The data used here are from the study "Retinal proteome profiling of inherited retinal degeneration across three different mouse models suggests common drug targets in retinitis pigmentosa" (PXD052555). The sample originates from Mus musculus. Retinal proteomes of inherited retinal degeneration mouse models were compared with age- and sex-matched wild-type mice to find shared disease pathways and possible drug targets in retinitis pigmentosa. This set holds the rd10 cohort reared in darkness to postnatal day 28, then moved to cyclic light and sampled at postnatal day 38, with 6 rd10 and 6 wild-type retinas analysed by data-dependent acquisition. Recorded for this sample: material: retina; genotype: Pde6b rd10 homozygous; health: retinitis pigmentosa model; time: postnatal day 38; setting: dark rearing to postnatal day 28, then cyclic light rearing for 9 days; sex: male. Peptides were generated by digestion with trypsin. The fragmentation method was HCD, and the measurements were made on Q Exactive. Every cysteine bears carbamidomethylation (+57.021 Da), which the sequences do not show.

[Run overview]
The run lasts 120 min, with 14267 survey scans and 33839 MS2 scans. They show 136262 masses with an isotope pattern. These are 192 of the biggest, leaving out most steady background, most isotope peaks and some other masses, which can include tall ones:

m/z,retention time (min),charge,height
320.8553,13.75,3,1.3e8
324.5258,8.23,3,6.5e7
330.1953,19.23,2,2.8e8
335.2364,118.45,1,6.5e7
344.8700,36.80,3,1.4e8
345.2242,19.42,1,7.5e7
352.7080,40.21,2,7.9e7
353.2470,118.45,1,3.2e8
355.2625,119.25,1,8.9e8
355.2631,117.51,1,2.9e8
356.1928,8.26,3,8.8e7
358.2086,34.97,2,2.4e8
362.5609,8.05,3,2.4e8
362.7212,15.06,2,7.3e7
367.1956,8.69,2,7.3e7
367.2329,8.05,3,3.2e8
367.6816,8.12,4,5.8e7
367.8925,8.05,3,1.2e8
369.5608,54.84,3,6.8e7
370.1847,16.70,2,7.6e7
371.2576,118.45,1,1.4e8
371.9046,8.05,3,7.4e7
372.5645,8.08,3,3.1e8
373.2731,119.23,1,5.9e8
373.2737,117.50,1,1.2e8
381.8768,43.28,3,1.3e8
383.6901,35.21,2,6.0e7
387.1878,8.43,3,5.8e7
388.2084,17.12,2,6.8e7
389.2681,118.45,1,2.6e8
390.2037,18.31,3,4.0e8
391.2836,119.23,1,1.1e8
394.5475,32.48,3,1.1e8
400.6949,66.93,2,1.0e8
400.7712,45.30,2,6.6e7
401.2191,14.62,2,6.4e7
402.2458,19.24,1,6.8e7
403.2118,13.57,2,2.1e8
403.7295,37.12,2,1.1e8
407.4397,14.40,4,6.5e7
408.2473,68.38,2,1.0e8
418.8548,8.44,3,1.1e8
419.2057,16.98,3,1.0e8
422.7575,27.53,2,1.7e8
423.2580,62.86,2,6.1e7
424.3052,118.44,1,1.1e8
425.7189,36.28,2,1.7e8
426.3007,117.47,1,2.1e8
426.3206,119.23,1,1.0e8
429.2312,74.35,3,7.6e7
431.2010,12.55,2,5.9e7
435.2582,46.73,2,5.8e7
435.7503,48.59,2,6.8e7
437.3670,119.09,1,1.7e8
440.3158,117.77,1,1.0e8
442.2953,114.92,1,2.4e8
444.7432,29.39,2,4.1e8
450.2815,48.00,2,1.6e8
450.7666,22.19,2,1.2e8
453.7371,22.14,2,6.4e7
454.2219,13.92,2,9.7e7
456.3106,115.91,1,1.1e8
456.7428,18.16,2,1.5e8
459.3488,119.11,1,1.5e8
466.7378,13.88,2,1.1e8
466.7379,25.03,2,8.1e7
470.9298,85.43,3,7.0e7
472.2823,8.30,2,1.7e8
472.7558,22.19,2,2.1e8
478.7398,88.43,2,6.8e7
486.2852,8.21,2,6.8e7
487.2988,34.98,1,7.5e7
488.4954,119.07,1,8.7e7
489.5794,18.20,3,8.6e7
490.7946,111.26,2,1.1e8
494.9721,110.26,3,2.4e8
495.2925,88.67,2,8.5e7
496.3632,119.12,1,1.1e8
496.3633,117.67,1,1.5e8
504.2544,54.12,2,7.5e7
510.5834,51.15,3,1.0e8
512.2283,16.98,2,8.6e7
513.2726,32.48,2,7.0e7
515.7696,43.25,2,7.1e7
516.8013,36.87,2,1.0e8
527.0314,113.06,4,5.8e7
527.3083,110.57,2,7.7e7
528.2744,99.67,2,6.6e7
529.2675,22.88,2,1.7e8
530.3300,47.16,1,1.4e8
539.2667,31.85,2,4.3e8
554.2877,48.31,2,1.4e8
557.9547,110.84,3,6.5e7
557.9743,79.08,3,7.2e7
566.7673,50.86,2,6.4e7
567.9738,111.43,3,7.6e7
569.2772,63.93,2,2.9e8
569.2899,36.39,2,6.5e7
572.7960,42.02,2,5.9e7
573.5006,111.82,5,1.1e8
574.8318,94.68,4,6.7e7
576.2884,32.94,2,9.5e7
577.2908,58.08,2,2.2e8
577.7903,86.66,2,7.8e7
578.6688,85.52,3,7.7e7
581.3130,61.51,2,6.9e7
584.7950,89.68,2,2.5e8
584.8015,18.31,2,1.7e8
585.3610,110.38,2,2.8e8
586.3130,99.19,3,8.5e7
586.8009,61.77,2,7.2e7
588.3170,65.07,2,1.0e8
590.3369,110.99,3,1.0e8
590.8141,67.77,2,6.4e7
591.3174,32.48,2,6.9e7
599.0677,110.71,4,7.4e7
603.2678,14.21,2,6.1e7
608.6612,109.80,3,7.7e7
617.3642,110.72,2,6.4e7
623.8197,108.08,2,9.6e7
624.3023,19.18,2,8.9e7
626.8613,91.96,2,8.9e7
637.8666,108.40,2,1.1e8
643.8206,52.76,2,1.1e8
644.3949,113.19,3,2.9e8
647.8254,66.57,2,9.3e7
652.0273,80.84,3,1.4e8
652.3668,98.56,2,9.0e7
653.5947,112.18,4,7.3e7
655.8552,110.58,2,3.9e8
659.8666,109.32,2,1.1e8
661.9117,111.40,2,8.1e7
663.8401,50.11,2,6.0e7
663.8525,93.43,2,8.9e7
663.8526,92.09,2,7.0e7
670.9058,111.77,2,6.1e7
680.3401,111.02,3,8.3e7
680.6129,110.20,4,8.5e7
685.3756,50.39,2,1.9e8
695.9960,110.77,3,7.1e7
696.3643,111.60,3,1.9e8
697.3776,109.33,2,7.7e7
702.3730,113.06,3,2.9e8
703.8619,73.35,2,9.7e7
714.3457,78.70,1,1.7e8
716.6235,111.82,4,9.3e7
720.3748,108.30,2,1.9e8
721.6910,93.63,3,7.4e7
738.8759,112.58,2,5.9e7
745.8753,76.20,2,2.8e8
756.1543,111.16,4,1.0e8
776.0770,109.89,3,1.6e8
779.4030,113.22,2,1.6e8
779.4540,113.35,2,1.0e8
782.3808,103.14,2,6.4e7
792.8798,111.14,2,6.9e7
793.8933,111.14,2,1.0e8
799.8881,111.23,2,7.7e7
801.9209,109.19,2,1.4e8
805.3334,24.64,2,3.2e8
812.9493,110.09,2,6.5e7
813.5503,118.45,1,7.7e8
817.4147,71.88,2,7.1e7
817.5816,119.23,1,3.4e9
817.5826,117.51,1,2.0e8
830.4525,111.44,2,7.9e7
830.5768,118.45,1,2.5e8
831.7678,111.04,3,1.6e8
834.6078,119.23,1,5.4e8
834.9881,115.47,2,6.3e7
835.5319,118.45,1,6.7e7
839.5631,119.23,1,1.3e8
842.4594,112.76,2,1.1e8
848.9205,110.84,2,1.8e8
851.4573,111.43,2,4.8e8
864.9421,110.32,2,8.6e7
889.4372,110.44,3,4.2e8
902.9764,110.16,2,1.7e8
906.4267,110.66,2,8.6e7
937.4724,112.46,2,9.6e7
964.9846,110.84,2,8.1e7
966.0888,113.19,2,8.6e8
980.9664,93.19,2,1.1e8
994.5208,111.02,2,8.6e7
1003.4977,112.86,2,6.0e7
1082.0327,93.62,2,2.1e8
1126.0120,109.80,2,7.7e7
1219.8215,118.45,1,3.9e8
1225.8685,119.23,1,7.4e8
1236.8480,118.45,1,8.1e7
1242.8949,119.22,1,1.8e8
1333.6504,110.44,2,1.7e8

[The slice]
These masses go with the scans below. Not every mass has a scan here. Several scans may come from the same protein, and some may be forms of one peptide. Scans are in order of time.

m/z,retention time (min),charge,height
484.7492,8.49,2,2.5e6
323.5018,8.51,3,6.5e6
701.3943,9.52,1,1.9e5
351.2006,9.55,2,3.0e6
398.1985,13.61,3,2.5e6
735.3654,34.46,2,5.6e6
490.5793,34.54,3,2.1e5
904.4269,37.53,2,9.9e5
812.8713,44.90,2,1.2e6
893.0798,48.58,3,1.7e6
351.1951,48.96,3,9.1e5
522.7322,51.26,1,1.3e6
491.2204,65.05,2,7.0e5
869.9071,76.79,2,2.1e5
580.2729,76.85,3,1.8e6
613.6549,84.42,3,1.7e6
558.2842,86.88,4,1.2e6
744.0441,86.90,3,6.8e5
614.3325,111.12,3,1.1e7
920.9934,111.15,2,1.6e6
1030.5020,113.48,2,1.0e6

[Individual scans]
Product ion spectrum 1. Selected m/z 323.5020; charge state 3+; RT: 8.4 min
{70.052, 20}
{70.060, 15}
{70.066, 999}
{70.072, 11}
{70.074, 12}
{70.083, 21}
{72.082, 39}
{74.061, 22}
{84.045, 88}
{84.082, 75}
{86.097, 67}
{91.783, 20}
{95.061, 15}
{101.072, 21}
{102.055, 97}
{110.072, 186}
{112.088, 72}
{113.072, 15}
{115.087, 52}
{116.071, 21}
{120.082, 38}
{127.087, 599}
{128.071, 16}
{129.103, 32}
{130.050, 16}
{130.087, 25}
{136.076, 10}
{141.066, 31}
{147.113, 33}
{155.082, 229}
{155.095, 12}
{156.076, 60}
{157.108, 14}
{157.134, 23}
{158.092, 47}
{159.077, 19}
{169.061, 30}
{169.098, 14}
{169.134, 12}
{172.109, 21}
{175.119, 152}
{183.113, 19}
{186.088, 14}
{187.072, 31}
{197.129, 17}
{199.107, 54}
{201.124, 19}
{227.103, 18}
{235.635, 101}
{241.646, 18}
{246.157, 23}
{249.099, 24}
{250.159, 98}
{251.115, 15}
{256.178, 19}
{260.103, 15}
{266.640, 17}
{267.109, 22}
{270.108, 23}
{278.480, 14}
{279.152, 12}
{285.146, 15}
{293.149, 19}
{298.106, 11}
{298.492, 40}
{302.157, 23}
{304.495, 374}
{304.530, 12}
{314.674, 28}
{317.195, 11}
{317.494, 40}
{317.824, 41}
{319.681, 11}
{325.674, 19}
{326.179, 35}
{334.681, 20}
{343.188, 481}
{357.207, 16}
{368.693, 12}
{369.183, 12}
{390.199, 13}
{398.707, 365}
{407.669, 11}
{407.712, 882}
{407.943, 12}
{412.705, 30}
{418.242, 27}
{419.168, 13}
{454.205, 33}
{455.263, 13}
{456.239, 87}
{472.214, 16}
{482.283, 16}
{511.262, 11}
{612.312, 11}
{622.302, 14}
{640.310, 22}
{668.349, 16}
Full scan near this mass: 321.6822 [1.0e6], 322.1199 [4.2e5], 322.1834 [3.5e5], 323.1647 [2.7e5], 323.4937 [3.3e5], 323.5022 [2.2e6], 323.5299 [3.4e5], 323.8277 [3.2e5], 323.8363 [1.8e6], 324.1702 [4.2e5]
Call: GPEGERPAR
Confidence: 99%
Peak annotations:
Imm-P: 70.066
Imm-E-H2O: 84.045
Imm-E: 102.055
Imm-R-NH3: 112.088
a2+: 127.087
b2+: 155.082
y1-H2O+: 157.108
y1-NH3+: 158.092
EG-CO internal: 159.077
EG-H2O internal: 169.061
PA internal: 169.098
y3++: 172.109
y1+: 175.119
EG internal: 187.072
PE-CO internal: 199.107
PE internal: 227.103
y4-NH3++: 241.646
y2+: 246.157
y4++: 250.159
y8+++: 304.495
precursor-NH3+++: 317.824
y3-NH3+: 326.179
y6-NH3++: 334.681
y6++: 343.188
y7-H2O++: 398.707
y7++: 407.712
y8++: 456.239
EGER internal: 472.214
y4-NH3+: 482.283
y6-NH3+: 668.349

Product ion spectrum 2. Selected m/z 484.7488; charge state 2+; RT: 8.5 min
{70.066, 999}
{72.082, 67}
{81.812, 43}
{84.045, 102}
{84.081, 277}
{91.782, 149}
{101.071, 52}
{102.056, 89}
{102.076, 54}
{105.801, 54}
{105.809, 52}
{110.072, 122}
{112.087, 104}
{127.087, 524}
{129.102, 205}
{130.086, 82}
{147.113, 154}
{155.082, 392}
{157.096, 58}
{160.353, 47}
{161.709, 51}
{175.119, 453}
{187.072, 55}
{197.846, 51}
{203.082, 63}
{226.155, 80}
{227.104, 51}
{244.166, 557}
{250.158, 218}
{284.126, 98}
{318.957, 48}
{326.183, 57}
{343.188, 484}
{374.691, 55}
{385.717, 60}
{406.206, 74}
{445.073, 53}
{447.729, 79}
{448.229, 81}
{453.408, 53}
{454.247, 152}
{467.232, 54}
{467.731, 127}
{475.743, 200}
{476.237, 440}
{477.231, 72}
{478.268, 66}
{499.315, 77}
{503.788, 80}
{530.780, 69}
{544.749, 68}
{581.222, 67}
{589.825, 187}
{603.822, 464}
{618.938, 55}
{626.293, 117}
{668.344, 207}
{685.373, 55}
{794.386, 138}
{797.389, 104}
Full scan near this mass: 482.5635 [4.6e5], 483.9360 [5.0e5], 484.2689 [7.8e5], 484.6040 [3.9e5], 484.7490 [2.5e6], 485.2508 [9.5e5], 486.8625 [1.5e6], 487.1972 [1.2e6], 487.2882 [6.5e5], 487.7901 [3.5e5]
The same neutral mass as scan 1, in a different charge state and at about the same time. Shared peaks include that scan's b2+, y1+, y4++ and y6++.
Call: GPEGERPAR
Confidence: 95%
Peak annotations:
Imm-P: 70.066
Imm-E-H2O: 84.045
Imm-E: 102.056
Imm-R-NH3: 112.087
a2+: 127.087
b2+: 155.082
y1+: 175.119
EG internal: 187.072
PE internal: 227.104
y4++: 250.158
b3+: 284.126
y3-NH3+: 326.183
y6++: 343.188
y8-NH3++: 447.729
y8-NH3++ isotope: 448.229
precursor-H2O++: 475.743
precursor-NH3++: 476.237
y4+: 499.315
b6+: 626.293
y6-NH3+: 668.344
y6+: 685.373
b8+: 794.386
y7-NH3+: 797.389

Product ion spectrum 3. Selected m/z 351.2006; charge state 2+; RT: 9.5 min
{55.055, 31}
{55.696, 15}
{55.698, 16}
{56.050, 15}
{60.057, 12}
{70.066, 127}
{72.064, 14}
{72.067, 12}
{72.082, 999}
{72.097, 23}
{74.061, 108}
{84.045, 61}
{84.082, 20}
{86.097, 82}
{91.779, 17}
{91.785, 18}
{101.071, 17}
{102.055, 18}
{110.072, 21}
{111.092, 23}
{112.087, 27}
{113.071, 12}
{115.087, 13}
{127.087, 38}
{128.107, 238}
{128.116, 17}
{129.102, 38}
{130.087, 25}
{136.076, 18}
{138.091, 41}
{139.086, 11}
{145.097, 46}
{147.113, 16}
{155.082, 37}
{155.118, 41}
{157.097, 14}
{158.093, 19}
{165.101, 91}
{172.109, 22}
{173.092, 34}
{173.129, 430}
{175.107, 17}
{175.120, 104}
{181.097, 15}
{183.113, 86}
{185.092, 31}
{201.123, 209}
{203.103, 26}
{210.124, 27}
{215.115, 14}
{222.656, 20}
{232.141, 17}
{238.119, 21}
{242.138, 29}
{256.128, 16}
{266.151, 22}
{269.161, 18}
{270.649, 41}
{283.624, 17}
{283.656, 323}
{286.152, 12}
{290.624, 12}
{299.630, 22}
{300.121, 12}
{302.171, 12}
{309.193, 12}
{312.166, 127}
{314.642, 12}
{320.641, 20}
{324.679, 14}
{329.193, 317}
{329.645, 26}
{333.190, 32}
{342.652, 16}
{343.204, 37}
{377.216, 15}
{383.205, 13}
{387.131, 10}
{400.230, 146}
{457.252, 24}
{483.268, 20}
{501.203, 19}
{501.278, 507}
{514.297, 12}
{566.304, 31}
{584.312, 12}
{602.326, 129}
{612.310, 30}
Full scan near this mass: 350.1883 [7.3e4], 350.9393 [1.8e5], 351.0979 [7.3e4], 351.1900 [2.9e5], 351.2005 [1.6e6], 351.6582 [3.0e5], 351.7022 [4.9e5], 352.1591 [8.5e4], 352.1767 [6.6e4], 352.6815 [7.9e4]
Call: VTTAPGR
Confidence: 99%
Peak annotations:
Imm-P: 70.066
Imm-V: 72.082
Imm-T: 74.061
Imm-R-NH3: 112.087
PG-CO internal: 127.087
TA-CO internal: 145.097
PG internal: 155.082
y1-NH3+: 158.093
TA internal: 173.092
a2+: 173.129
TT-CO internal: 175.107
y1+: 175.120
b2-H2O+: 183.113
TT-H2O internal: 185.092
b2+: 201.123
TT internal: 203.103
y2-NH3+: 215.115
y2+: 232.141
y5-H2O++: 242.138
b3+: 302.171
y3-NH3+: 312.166
y3+: 329.193
y4-NH3+: 383.205
y4+: 400.230
y5-H2O+: 483.268
y5+: 501.278
y6-H2O+: 584.312
y6+: 602.326

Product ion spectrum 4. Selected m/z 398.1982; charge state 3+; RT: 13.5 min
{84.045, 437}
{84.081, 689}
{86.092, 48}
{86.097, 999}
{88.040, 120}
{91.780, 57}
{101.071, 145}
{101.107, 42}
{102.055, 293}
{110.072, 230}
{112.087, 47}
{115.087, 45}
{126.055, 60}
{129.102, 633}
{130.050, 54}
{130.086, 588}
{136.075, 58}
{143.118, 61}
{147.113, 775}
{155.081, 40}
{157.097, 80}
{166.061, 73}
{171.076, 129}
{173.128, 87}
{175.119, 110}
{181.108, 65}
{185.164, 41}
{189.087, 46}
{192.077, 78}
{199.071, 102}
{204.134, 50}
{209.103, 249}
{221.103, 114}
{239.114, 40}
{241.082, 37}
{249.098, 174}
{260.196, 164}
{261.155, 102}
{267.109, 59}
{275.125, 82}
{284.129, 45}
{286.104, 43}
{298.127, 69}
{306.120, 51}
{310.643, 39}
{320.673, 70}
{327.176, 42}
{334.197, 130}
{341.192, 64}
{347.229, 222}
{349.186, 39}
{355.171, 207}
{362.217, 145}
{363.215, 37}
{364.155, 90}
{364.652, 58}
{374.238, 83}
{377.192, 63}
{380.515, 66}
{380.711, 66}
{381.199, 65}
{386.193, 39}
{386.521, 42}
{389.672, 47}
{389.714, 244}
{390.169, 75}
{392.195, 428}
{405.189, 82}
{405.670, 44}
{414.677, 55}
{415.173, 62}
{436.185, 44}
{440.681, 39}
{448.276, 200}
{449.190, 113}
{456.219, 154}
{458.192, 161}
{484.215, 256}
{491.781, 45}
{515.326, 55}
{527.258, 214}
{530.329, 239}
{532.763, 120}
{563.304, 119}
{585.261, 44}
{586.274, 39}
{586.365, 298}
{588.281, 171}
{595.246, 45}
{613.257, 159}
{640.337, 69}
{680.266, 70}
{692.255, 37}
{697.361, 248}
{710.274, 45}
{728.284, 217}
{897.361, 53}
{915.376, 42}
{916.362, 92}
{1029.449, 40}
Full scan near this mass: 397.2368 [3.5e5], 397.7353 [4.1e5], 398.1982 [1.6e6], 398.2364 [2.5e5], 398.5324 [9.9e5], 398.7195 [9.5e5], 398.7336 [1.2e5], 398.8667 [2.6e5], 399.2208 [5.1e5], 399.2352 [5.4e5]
Call: QSREEDTSLK
Confidence: 99%
Peak annotations:
Imm-E-H2O: 84.045
Imm-K-NH3: 84.081
Imm-L/I: 86.097
Imm-D: 88.040
a1+: 101.071
Imm-K: 101.107
Imm-E: 102.055
Imm-R-NH3: 112.087
y1-H2O+: 129.102
y1-NH3+: 130.086
y1+: 147.113
b2-NH3+: 199.071
y2+: 260.196
y3+: 347.229
b3-NH3+: 355.171
b6-H2O++: 364.155
precursor-H2O+++: 392.195
b7-H2O++: 414.677
b7-NH3++: 415.173
y4+: 448.276
b8-H2O++: 458.192
b4-NH3+: 484.215
y9++: 532.763
y5+: 563.304
b5-NH3+: 613.257
b6-NH3+: 728.284
b8-H2O+: 915.376
b8-NH3+: 916.362
b9-NH3+: 1029.449

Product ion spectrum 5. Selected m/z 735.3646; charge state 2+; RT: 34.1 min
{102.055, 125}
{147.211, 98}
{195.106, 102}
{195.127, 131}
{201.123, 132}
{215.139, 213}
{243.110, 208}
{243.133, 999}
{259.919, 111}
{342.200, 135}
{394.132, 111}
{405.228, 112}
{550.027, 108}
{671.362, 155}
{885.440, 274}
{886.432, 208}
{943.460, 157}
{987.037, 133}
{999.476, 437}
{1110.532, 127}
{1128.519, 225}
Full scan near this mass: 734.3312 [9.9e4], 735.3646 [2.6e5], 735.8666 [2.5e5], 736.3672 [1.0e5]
Call: LEVEGGPGEQAQQK
Confidence: 90%
Peak annotations:
Imm-E: 102.055
a2+: 215.139
b2+: 243.133
b3+: 342.200
y8+: 885.440
y10+: 999.476
y11+: 1128.519

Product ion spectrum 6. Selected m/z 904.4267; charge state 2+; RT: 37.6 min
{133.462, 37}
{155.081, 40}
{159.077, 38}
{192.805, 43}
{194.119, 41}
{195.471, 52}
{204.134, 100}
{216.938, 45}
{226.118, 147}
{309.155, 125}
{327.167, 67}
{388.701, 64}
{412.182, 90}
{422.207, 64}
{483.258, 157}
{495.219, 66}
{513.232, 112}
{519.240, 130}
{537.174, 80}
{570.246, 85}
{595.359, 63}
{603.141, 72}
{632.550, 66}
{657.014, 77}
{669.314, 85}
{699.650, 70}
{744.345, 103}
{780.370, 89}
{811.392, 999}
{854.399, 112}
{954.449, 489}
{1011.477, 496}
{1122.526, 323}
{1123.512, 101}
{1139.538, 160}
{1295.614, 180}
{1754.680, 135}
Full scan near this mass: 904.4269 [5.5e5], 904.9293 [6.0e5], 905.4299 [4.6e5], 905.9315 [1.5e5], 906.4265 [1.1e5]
Call: GEPGATGVQGPP(+15.99)GPAGEEGK
Confidence: 70%
Peak annotations:
PG internal: 155.081
a2+: 159.077
y2+: 204.134
PGA internal: 226.118
PGAT internal: 327.167
b5+: 412.182
PGATGV internal: 483.258
b6-H2O+: 495.219
b6+: 513.232
y5+: 519.240
b7+: 570.246
b8+: 669.314
y8+: 744.345
y18++: 811.392
b10+: 854.399
y10+: 954.449
y11+: 1011.477
y12-NH3+: 1122.526
y12+: 1139.538
y14+: 1295.614

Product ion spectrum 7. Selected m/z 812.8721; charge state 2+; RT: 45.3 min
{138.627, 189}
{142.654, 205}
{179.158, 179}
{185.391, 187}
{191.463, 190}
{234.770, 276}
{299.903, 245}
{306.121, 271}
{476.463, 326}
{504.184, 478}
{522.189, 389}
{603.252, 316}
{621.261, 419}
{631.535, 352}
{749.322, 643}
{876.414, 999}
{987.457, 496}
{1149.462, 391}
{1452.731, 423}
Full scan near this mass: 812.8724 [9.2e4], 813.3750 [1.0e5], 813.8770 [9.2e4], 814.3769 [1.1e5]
Call: QLEDLNYCREER
Confidence: 60%
Peak annotations:
y5+: 749.322
b7+: 876.414

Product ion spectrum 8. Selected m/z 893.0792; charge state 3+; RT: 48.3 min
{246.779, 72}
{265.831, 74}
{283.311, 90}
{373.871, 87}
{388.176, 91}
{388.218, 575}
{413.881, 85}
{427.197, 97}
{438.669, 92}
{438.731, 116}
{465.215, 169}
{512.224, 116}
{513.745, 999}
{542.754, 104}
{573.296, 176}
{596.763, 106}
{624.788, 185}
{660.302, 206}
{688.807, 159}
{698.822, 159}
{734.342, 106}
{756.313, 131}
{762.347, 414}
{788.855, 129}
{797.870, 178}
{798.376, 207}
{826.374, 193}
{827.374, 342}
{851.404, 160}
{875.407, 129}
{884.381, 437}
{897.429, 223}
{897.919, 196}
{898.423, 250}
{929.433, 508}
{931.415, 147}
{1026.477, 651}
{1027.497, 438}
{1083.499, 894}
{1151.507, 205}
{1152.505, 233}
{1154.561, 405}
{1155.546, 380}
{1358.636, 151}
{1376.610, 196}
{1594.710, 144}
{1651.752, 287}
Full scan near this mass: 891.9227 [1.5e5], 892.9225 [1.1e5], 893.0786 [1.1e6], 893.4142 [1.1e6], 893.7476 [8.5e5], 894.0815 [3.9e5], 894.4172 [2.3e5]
Call: GAP(+15.99)GDRGEAGPP(+15.99)GPAGFAGPP(+15.99)GADGQP(+15.99)GAK
Confidence: 35%
Peak annotations:
y4+: 388.218
y10++: 465.215
y11++: 513.745
y6+: 573.296
b14++: 624.788
b15++: 660.302
b16++: 688.807
b8+: 756.313
b17++: 762.347
b18-H2O++: 788.855
b18++: 797.870
y9-H2O+: 798.376
b19++: 826.374
b9+: 827.374
b10+: 884.381
y20++: 897.429
y10+: 929.433
b21++: 931.415
y11+: 1026.477
y12+: 1083.499
b13+: 1151.507
b13+ isotope: 1152.505
y13+: 1154.561
y15+: 1358.636
b16+: 1376.610
b18+: 1594.710
b19+: 1651.752

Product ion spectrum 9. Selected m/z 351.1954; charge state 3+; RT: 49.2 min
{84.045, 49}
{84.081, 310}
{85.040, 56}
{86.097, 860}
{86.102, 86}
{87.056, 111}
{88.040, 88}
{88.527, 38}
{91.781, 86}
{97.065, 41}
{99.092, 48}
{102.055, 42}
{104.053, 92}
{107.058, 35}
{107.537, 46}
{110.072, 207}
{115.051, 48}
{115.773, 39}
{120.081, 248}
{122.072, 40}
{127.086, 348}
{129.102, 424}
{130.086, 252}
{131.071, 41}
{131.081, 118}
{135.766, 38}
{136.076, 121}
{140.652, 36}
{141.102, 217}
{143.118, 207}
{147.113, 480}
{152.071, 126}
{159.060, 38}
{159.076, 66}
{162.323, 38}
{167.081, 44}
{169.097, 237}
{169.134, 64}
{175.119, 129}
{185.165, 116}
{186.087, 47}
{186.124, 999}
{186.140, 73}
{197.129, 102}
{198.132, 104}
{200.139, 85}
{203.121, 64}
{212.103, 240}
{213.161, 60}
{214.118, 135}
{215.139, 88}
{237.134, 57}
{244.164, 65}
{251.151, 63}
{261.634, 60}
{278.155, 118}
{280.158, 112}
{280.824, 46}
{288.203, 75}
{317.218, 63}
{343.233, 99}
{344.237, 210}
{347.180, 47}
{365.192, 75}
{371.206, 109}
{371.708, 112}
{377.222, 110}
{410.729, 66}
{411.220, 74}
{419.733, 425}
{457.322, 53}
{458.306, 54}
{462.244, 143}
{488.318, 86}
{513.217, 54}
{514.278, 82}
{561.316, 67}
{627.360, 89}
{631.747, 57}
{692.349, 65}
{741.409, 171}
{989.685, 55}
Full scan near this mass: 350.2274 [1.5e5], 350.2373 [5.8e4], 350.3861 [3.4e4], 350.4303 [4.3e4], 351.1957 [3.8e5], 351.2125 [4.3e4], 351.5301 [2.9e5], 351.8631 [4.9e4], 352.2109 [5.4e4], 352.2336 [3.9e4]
Call: NVPNLHVMK
Confidence: 99%
Peak annotations:
Imm-K-NH3: 84.081
Imm-L/I: 86.097
a1+: 87.056
Imm-M: 104.053
Imm-H: 110.072
y1-H2O+: 129.102
y1-NH3+: 130.086
y1+: 147.113
VP-CO internal: 169.134
a2+: 186.124
VP internal: 197.129
PN internal: 212.103
b2+: 214.118
HV internal: 237.134
LH internal: 251.151
y2+: 278.155
y7+++: 280.158
NLH internal: 365.192
y6++: 371.206
y3+: 377.222
y7-NH3++: 411.220
y7++: 419.733
PNLH internal: 462.244
y4+: 514.278
PNLHV internal: 561.316
y5+: 627.360
PNLHVM internal: 692.349
y6+: 741.409

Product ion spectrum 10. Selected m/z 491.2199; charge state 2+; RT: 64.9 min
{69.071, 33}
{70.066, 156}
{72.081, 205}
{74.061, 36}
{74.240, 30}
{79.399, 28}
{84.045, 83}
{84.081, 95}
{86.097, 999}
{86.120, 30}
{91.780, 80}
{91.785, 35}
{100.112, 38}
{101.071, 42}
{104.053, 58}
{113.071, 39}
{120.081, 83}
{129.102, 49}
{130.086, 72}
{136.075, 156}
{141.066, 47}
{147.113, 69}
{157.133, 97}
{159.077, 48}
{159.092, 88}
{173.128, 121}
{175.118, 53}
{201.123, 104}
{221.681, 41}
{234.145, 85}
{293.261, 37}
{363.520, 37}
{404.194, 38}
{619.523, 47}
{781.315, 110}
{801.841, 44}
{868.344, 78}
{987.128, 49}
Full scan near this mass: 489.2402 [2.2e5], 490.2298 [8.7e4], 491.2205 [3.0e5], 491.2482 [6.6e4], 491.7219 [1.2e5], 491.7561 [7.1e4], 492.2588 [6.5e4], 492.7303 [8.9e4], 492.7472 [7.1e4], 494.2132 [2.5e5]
Call: ISWDMDSK
Confidence: 98%
Peak annotations:
Imm-K-NH3: 84.081
Imm-L/I: 86.097
Imm-M: 104.053
y1-H2O+: 129.102
y1-NH3+: 130.086
y1+: 147.113
Imm-W: 159.092
a2+: 173.128
b2+: 201.123
y2+: 234.145
y6+: 781.315
y7+: 868.344

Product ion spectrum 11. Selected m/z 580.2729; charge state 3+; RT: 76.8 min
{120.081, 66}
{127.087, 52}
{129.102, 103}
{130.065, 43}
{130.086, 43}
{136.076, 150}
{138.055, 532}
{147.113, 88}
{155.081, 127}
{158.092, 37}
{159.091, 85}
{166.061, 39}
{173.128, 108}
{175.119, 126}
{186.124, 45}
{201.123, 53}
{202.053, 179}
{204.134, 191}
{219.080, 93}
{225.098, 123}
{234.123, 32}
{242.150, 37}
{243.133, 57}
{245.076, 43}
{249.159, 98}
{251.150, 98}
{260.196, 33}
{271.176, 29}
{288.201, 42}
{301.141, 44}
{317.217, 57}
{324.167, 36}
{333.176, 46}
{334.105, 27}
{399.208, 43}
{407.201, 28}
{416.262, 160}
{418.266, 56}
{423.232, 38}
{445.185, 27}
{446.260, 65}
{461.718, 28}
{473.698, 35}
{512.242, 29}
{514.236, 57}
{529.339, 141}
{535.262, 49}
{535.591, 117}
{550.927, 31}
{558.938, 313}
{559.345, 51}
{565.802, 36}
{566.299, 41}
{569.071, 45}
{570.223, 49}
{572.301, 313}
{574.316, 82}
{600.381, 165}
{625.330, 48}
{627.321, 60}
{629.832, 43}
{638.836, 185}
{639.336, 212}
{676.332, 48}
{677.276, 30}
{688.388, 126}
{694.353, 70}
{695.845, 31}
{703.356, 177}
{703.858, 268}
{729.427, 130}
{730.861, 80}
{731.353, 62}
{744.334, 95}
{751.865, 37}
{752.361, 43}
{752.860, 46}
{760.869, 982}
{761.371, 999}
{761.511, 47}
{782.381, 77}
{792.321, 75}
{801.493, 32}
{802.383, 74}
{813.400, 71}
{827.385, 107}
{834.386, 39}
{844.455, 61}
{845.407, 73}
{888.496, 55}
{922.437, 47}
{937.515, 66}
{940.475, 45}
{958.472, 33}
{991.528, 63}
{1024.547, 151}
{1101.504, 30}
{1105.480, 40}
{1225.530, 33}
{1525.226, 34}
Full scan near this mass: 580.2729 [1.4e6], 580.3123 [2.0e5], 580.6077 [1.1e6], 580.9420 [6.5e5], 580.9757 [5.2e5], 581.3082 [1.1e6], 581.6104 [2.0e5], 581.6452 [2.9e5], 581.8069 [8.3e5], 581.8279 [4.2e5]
Call: AM(+15.99)DEERFDEAIQLR
Confidence: 99%
Peak annotations:
Imm-F: 120.081
b2-CH4SO+: 155.081
y1-NH3+: 158.092
y1+: 175.119
b2+: 219.080
y2-NH3+: 271.176
y2+: 288.201
b3+: 334.105
y3+: 416.262
y4+: 529.339
precursor-CH4SO+++: 558.938
y9-NH3++: 565.802
y9-NH3++ isotope: 566.299
b9++: 570.223
y9++: 574.316
y5+: 600.381
y10-H2O++: 629.832
y10++: 638.836
y10++ isotope: 639.336
y11-H2O++: 694.353
y11++: 703.356
y11++ isotope: 703.858
y6+: 729.427
y12-H2O++: 751.865
y12-NH3++: 752.361
y12-NH3++ isotope: 752.860
y12++: 760.869
y12++ isotope: 761.371
y13-CH4SO++: 802.383
y13++: 834.386
y7+: 844.455
y8+: 991.528
Further peaks fit a co-eluting peptide: VSHVSTGGGASLELLEGK [z=3] - y1+ 147.113, y2+ 204.134, b3+ 324.167, y3+ 333.176, b4+ 423.232, y4+ 446.260, y5+ 559.345, y6+ 688.388, b9+ 782.381

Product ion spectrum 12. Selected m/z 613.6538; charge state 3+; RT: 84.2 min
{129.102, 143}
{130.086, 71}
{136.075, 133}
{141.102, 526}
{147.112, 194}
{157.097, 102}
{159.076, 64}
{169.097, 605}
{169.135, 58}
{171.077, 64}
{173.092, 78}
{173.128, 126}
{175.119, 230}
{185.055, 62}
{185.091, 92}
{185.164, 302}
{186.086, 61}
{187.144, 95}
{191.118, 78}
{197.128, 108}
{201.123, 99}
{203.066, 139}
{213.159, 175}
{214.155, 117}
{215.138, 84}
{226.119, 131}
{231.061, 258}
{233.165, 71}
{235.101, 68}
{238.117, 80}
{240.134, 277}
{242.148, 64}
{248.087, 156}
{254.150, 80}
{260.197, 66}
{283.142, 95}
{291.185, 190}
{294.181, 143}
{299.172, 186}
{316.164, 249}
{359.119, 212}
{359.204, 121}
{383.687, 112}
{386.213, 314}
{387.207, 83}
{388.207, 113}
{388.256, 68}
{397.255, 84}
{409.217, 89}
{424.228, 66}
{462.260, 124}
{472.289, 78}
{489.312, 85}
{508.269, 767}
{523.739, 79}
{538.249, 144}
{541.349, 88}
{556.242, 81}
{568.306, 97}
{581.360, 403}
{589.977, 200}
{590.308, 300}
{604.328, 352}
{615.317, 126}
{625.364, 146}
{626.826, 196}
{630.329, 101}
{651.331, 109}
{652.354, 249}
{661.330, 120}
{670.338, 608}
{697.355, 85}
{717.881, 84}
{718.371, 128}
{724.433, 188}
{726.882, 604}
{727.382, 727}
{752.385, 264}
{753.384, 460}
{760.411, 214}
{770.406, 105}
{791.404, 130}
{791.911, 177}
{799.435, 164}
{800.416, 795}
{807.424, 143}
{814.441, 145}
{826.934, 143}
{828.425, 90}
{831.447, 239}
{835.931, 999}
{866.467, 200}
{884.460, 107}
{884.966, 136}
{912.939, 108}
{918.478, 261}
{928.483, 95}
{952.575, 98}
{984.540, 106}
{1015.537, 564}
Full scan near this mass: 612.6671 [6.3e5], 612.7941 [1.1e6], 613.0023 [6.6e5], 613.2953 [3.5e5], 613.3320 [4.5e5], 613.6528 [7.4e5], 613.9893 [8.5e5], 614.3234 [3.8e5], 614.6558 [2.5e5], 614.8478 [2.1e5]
Call: none found

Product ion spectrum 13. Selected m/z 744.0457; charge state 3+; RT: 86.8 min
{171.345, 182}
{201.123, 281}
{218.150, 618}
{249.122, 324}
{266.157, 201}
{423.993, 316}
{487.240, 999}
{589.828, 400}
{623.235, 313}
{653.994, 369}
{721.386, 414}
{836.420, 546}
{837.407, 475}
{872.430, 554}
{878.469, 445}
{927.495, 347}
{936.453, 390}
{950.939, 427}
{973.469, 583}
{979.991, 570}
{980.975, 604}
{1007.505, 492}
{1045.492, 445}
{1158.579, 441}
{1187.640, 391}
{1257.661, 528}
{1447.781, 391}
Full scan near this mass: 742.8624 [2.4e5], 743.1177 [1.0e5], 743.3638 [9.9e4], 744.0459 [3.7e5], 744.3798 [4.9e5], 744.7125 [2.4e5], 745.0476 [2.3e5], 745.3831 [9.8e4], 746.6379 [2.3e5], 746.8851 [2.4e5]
Call: TGISEGHTVYIVHDGFEGLAK
Confidence: 90%
Peak annotations:
y2-NH3+: 201.123
y2+: 218.150
y9++: 487.240
y7+: 721.386
y8+: 836.420
y17++: 936.453
y9+: 973.469
y18++: 979.991
b10+: 1045.492
b11+: 1158.579
b12+: 1257.661
y13+: 1447.781

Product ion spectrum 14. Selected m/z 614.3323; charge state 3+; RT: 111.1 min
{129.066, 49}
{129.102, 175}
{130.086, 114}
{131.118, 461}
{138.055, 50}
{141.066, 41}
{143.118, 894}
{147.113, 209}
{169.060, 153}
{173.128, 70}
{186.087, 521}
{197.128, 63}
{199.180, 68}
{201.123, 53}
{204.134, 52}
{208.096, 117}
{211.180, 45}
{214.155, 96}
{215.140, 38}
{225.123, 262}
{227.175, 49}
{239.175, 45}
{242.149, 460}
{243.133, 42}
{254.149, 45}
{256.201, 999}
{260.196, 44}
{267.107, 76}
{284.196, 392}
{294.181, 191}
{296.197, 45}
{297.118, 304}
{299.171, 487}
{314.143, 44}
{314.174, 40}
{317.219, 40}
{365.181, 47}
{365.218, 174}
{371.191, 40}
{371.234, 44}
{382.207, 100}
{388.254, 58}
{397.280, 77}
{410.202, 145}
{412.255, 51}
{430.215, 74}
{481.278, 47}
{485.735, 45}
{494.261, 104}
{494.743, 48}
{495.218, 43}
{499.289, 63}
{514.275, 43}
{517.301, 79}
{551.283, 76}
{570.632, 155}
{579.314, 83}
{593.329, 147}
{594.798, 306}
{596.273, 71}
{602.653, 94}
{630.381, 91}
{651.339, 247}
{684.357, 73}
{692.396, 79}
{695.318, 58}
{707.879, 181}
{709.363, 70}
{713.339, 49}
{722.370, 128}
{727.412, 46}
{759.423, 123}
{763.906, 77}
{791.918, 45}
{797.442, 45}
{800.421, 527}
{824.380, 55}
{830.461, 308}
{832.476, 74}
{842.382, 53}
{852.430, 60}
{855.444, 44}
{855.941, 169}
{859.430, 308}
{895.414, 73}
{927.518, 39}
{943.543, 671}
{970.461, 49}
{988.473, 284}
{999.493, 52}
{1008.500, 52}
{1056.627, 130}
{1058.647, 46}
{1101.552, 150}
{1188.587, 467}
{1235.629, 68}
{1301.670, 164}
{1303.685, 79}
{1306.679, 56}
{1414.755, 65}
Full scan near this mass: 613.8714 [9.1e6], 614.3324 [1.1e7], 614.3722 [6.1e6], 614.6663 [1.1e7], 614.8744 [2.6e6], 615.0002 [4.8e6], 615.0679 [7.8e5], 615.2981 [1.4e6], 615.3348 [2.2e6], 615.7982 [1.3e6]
Call: LQGQLLSIEHEVEAFK
Confidence: 99%
Peak annotations:
y1-H2O+: 129.102
y1-NH3+: 130.086
y1+: 147.113
LS-CO internal: 173.128
QG internal: 186.087
LL-CO internal: 199.180
LS internal: 201.123
a2+: 214.155
IE-CO internal: 215.140
b2-NH3+: 225.123
LL internal: 227.175
b2+: 242.149
IE internal: 243.133
EH internal: 267.107
y2+: 294.181
b3+: 299.171
QGQ internal: 314.143
y3+: 365.218
b4-NH3+: 410.202
GQLL internal: 412.255
y7++: 430.215
y8-H2O++: 485.735
y4+: 494.261
y8++: 494.743
EHEV internal: 495.218
y9++: 551.283
y5+: 593.329
y10++: 594.798
y11++: 651.339
y12++: 707.879
y6+: 722.370
y14++: 800.421
y15-H2O++: 855.444
y15-NH3++: 855.941
y7+: 859.430
y8-H2O+: 970.461
y8+: 988.473
y9+: 1101.552
y10+: 1188.587
y11+: 1301.670
y12+: 1414.755
Further peaks fit a co-eluting peptide: LGLLMPEKVAR [z=2] - b3+ 284.196, b4+ 397.280, y8+ 943.543, y9+ 1056.627

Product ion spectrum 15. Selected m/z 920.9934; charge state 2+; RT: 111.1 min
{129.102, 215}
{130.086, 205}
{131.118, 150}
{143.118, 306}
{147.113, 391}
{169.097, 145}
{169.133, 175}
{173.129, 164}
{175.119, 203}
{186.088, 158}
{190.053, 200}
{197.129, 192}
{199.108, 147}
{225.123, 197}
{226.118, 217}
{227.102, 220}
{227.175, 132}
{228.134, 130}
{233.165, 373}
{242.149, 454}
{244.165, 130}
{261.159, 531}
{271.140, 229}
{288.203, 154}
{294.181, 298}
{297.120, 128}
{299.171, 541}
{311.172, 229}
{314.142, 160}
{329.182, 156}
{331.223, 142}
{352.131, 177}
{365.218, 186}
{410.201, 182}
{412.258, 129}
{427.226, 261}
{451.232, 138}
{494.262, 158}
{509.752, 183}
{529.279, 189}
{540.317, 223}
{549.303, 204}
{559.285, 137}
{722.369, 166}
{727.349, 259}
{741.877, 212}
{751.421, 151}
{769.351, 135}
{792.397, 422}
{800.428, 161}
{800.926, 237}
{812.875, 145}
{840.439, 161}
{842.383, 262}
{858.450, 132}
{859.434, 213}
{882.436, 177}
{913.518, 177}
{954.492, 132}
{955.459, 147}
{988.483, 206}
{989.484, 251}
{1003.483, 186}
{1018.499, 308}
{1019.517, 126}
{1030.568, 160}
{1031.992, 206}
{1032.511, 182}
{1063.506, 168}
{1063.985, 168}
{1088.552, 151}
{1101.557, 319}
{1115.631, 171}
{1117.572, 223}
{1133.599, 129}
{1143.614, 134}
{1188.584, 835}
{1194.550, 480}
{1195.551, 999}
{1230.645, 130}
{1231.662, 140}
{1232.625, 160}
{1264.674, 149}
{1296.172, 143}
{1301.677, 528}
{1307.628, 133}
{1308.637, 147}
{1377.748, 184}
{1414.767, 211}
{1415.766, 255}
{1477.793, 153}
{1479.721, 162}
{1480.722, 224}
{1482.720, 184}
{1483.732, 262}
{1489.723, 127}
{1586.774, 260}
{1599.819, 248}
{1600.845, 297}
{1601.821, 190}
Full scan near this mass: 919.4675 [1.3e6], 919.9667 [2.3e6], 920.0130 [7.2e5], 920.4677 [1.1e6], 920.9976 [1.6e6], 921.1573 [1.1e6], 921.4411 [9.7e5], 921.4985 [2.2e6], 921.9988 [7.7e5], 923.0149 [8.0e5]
Same neutral mass as scan 14, in a different charge state and at about the same time. Shared peaks include that scan's y6+, y7+, y8+, y9+, y10+, y11+, y12+ and y14++.
Call: LQGQLLSIEHEVEAFK
Confidence: 99%
Peak annotations:
y1-H2O+: 129.102
y1-NH3+: 130.086
y1+: 147.113
b2-NH3+: 225.123
b2+: 242.149
y2+: 294.181
b3+: 299.171
y3+: 365.218
b4-NH3+: 410.201
GQLL internal: 412.258
b4+: 427.226
y4+: 494.262
b5+: 540.317
y6+: 722.369
y14++: 800.428
y14++ isotope: 800.926
y7+: 859.434
y8+: 988.483
y8+ isotope: 989.484
y9+: 1101.557
y10+: 1188.584
b11-H2O+: 1230.645
y11+: 1301.677
y12+: 1414.767
y12+ isotope: 1415.766
y14+: 1599.819

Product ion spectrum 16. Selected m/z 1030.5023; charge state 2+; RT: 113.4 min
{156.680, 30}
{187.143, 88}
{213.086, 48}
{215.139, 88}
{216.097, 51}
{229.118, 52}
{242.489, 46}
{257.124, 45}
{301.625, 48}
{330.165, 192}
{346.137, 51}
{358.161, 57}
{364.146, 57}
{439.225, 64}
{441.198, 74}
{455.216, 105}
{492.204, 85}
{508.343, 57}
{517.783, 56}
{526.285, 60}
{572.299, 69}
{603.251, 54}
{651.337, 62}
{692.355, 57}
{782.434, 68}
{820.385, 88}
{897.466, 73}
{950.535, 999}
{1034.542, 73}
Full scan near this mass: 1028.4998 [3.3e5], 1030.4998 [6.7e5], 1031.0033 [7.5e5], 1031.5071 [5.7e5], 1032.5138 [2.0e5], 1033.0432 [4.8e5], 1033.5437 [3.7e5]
Call: TIDIEPDIETLLSQQSGNS
Confidence: 90%
Peak annotations:
a2+: 187.143
b2+: 215.139
b3+: 330.165
y4-H2O+: 346.137
DIE internal: 358.161
y4+: 364.146
DIEP internal: 455.216
y5+: 492.204
b5+: 572.299
b6-H2O+: 651.337
y8+: 820.385
b8+: 897.466

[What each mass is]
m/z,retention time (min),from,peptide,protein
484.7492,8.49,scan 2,GPEGERPAR,Rps10
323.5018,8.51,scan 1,GPEGERPAR,Rps10
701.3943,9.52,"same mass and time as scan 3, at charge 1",VTTAPGR,Hmga1
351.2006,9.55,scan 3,VTTAPGR,Hmga1
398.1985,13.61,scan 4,QSREEDTSLK,Slc3a2
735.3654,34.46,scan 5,LEVEGGPGEQAQQK,Tceal5
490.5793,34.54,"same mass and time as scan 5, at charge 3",LEVEGGPGEQAQQK,Tceal5
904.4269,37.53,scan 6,GEPGATGVQGPP(+15.99)GPAGEEGK (uncertain),"Col1a1, if the peptide is right"
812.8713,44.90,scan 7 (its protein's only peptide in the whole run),QLEDLNYCREER (uncertain),"Nup88, if the peptide is right (rests on one peptide)"
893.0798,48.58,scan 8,GAP(+15.99)GDRGEAGPP(+15.99)GPAGFAGPP(+15.99)GADGQP(+15.99)GAK (only a guess),"Col1a1, if the peptide is right"
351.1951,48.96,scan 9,NVPNLHVMK,Rps10
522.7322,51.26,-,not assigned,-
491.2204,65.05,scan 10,ISWDMDSK,Phyhipl
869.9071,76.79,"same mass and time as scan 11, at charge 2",AM(+15.99)DEERFDEAIQLR,Pfkl
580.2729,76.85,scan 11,AM(+15.99)DEERFDEAIQLR,Pfkl
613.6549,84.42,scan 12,not assigned,-
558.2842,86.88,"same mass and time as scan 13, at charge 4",TGISEGHTVYIVHDGFEGLAK,Pfkl
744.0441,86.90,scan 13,TGISEGHTVYIVHDGFEGLAK,Pfkl
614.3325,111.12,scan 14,LQGQLLSIEHEVEAFK,Dnm3
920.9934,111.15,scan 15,LQGQLLSIEHEVEAFK,Dnm3
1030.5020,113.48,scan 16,TIDIEPDIETLLSQQSGNS,Gpx1

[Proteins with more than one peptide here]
- Scans 1, 2 and 9: 2 peptides of Small ribosomal subunit protein eS10 (Rps10, P63325). These scans cover residues 39-47 and 108-116 of its 165 residues.
- Scans 11 and 13: 2 peptides of ATP-dependent 6-phosphofructokinase, liver type (Pfkl, P12382). These scans cover residues 361-374 and 424-444 of its 780 residues.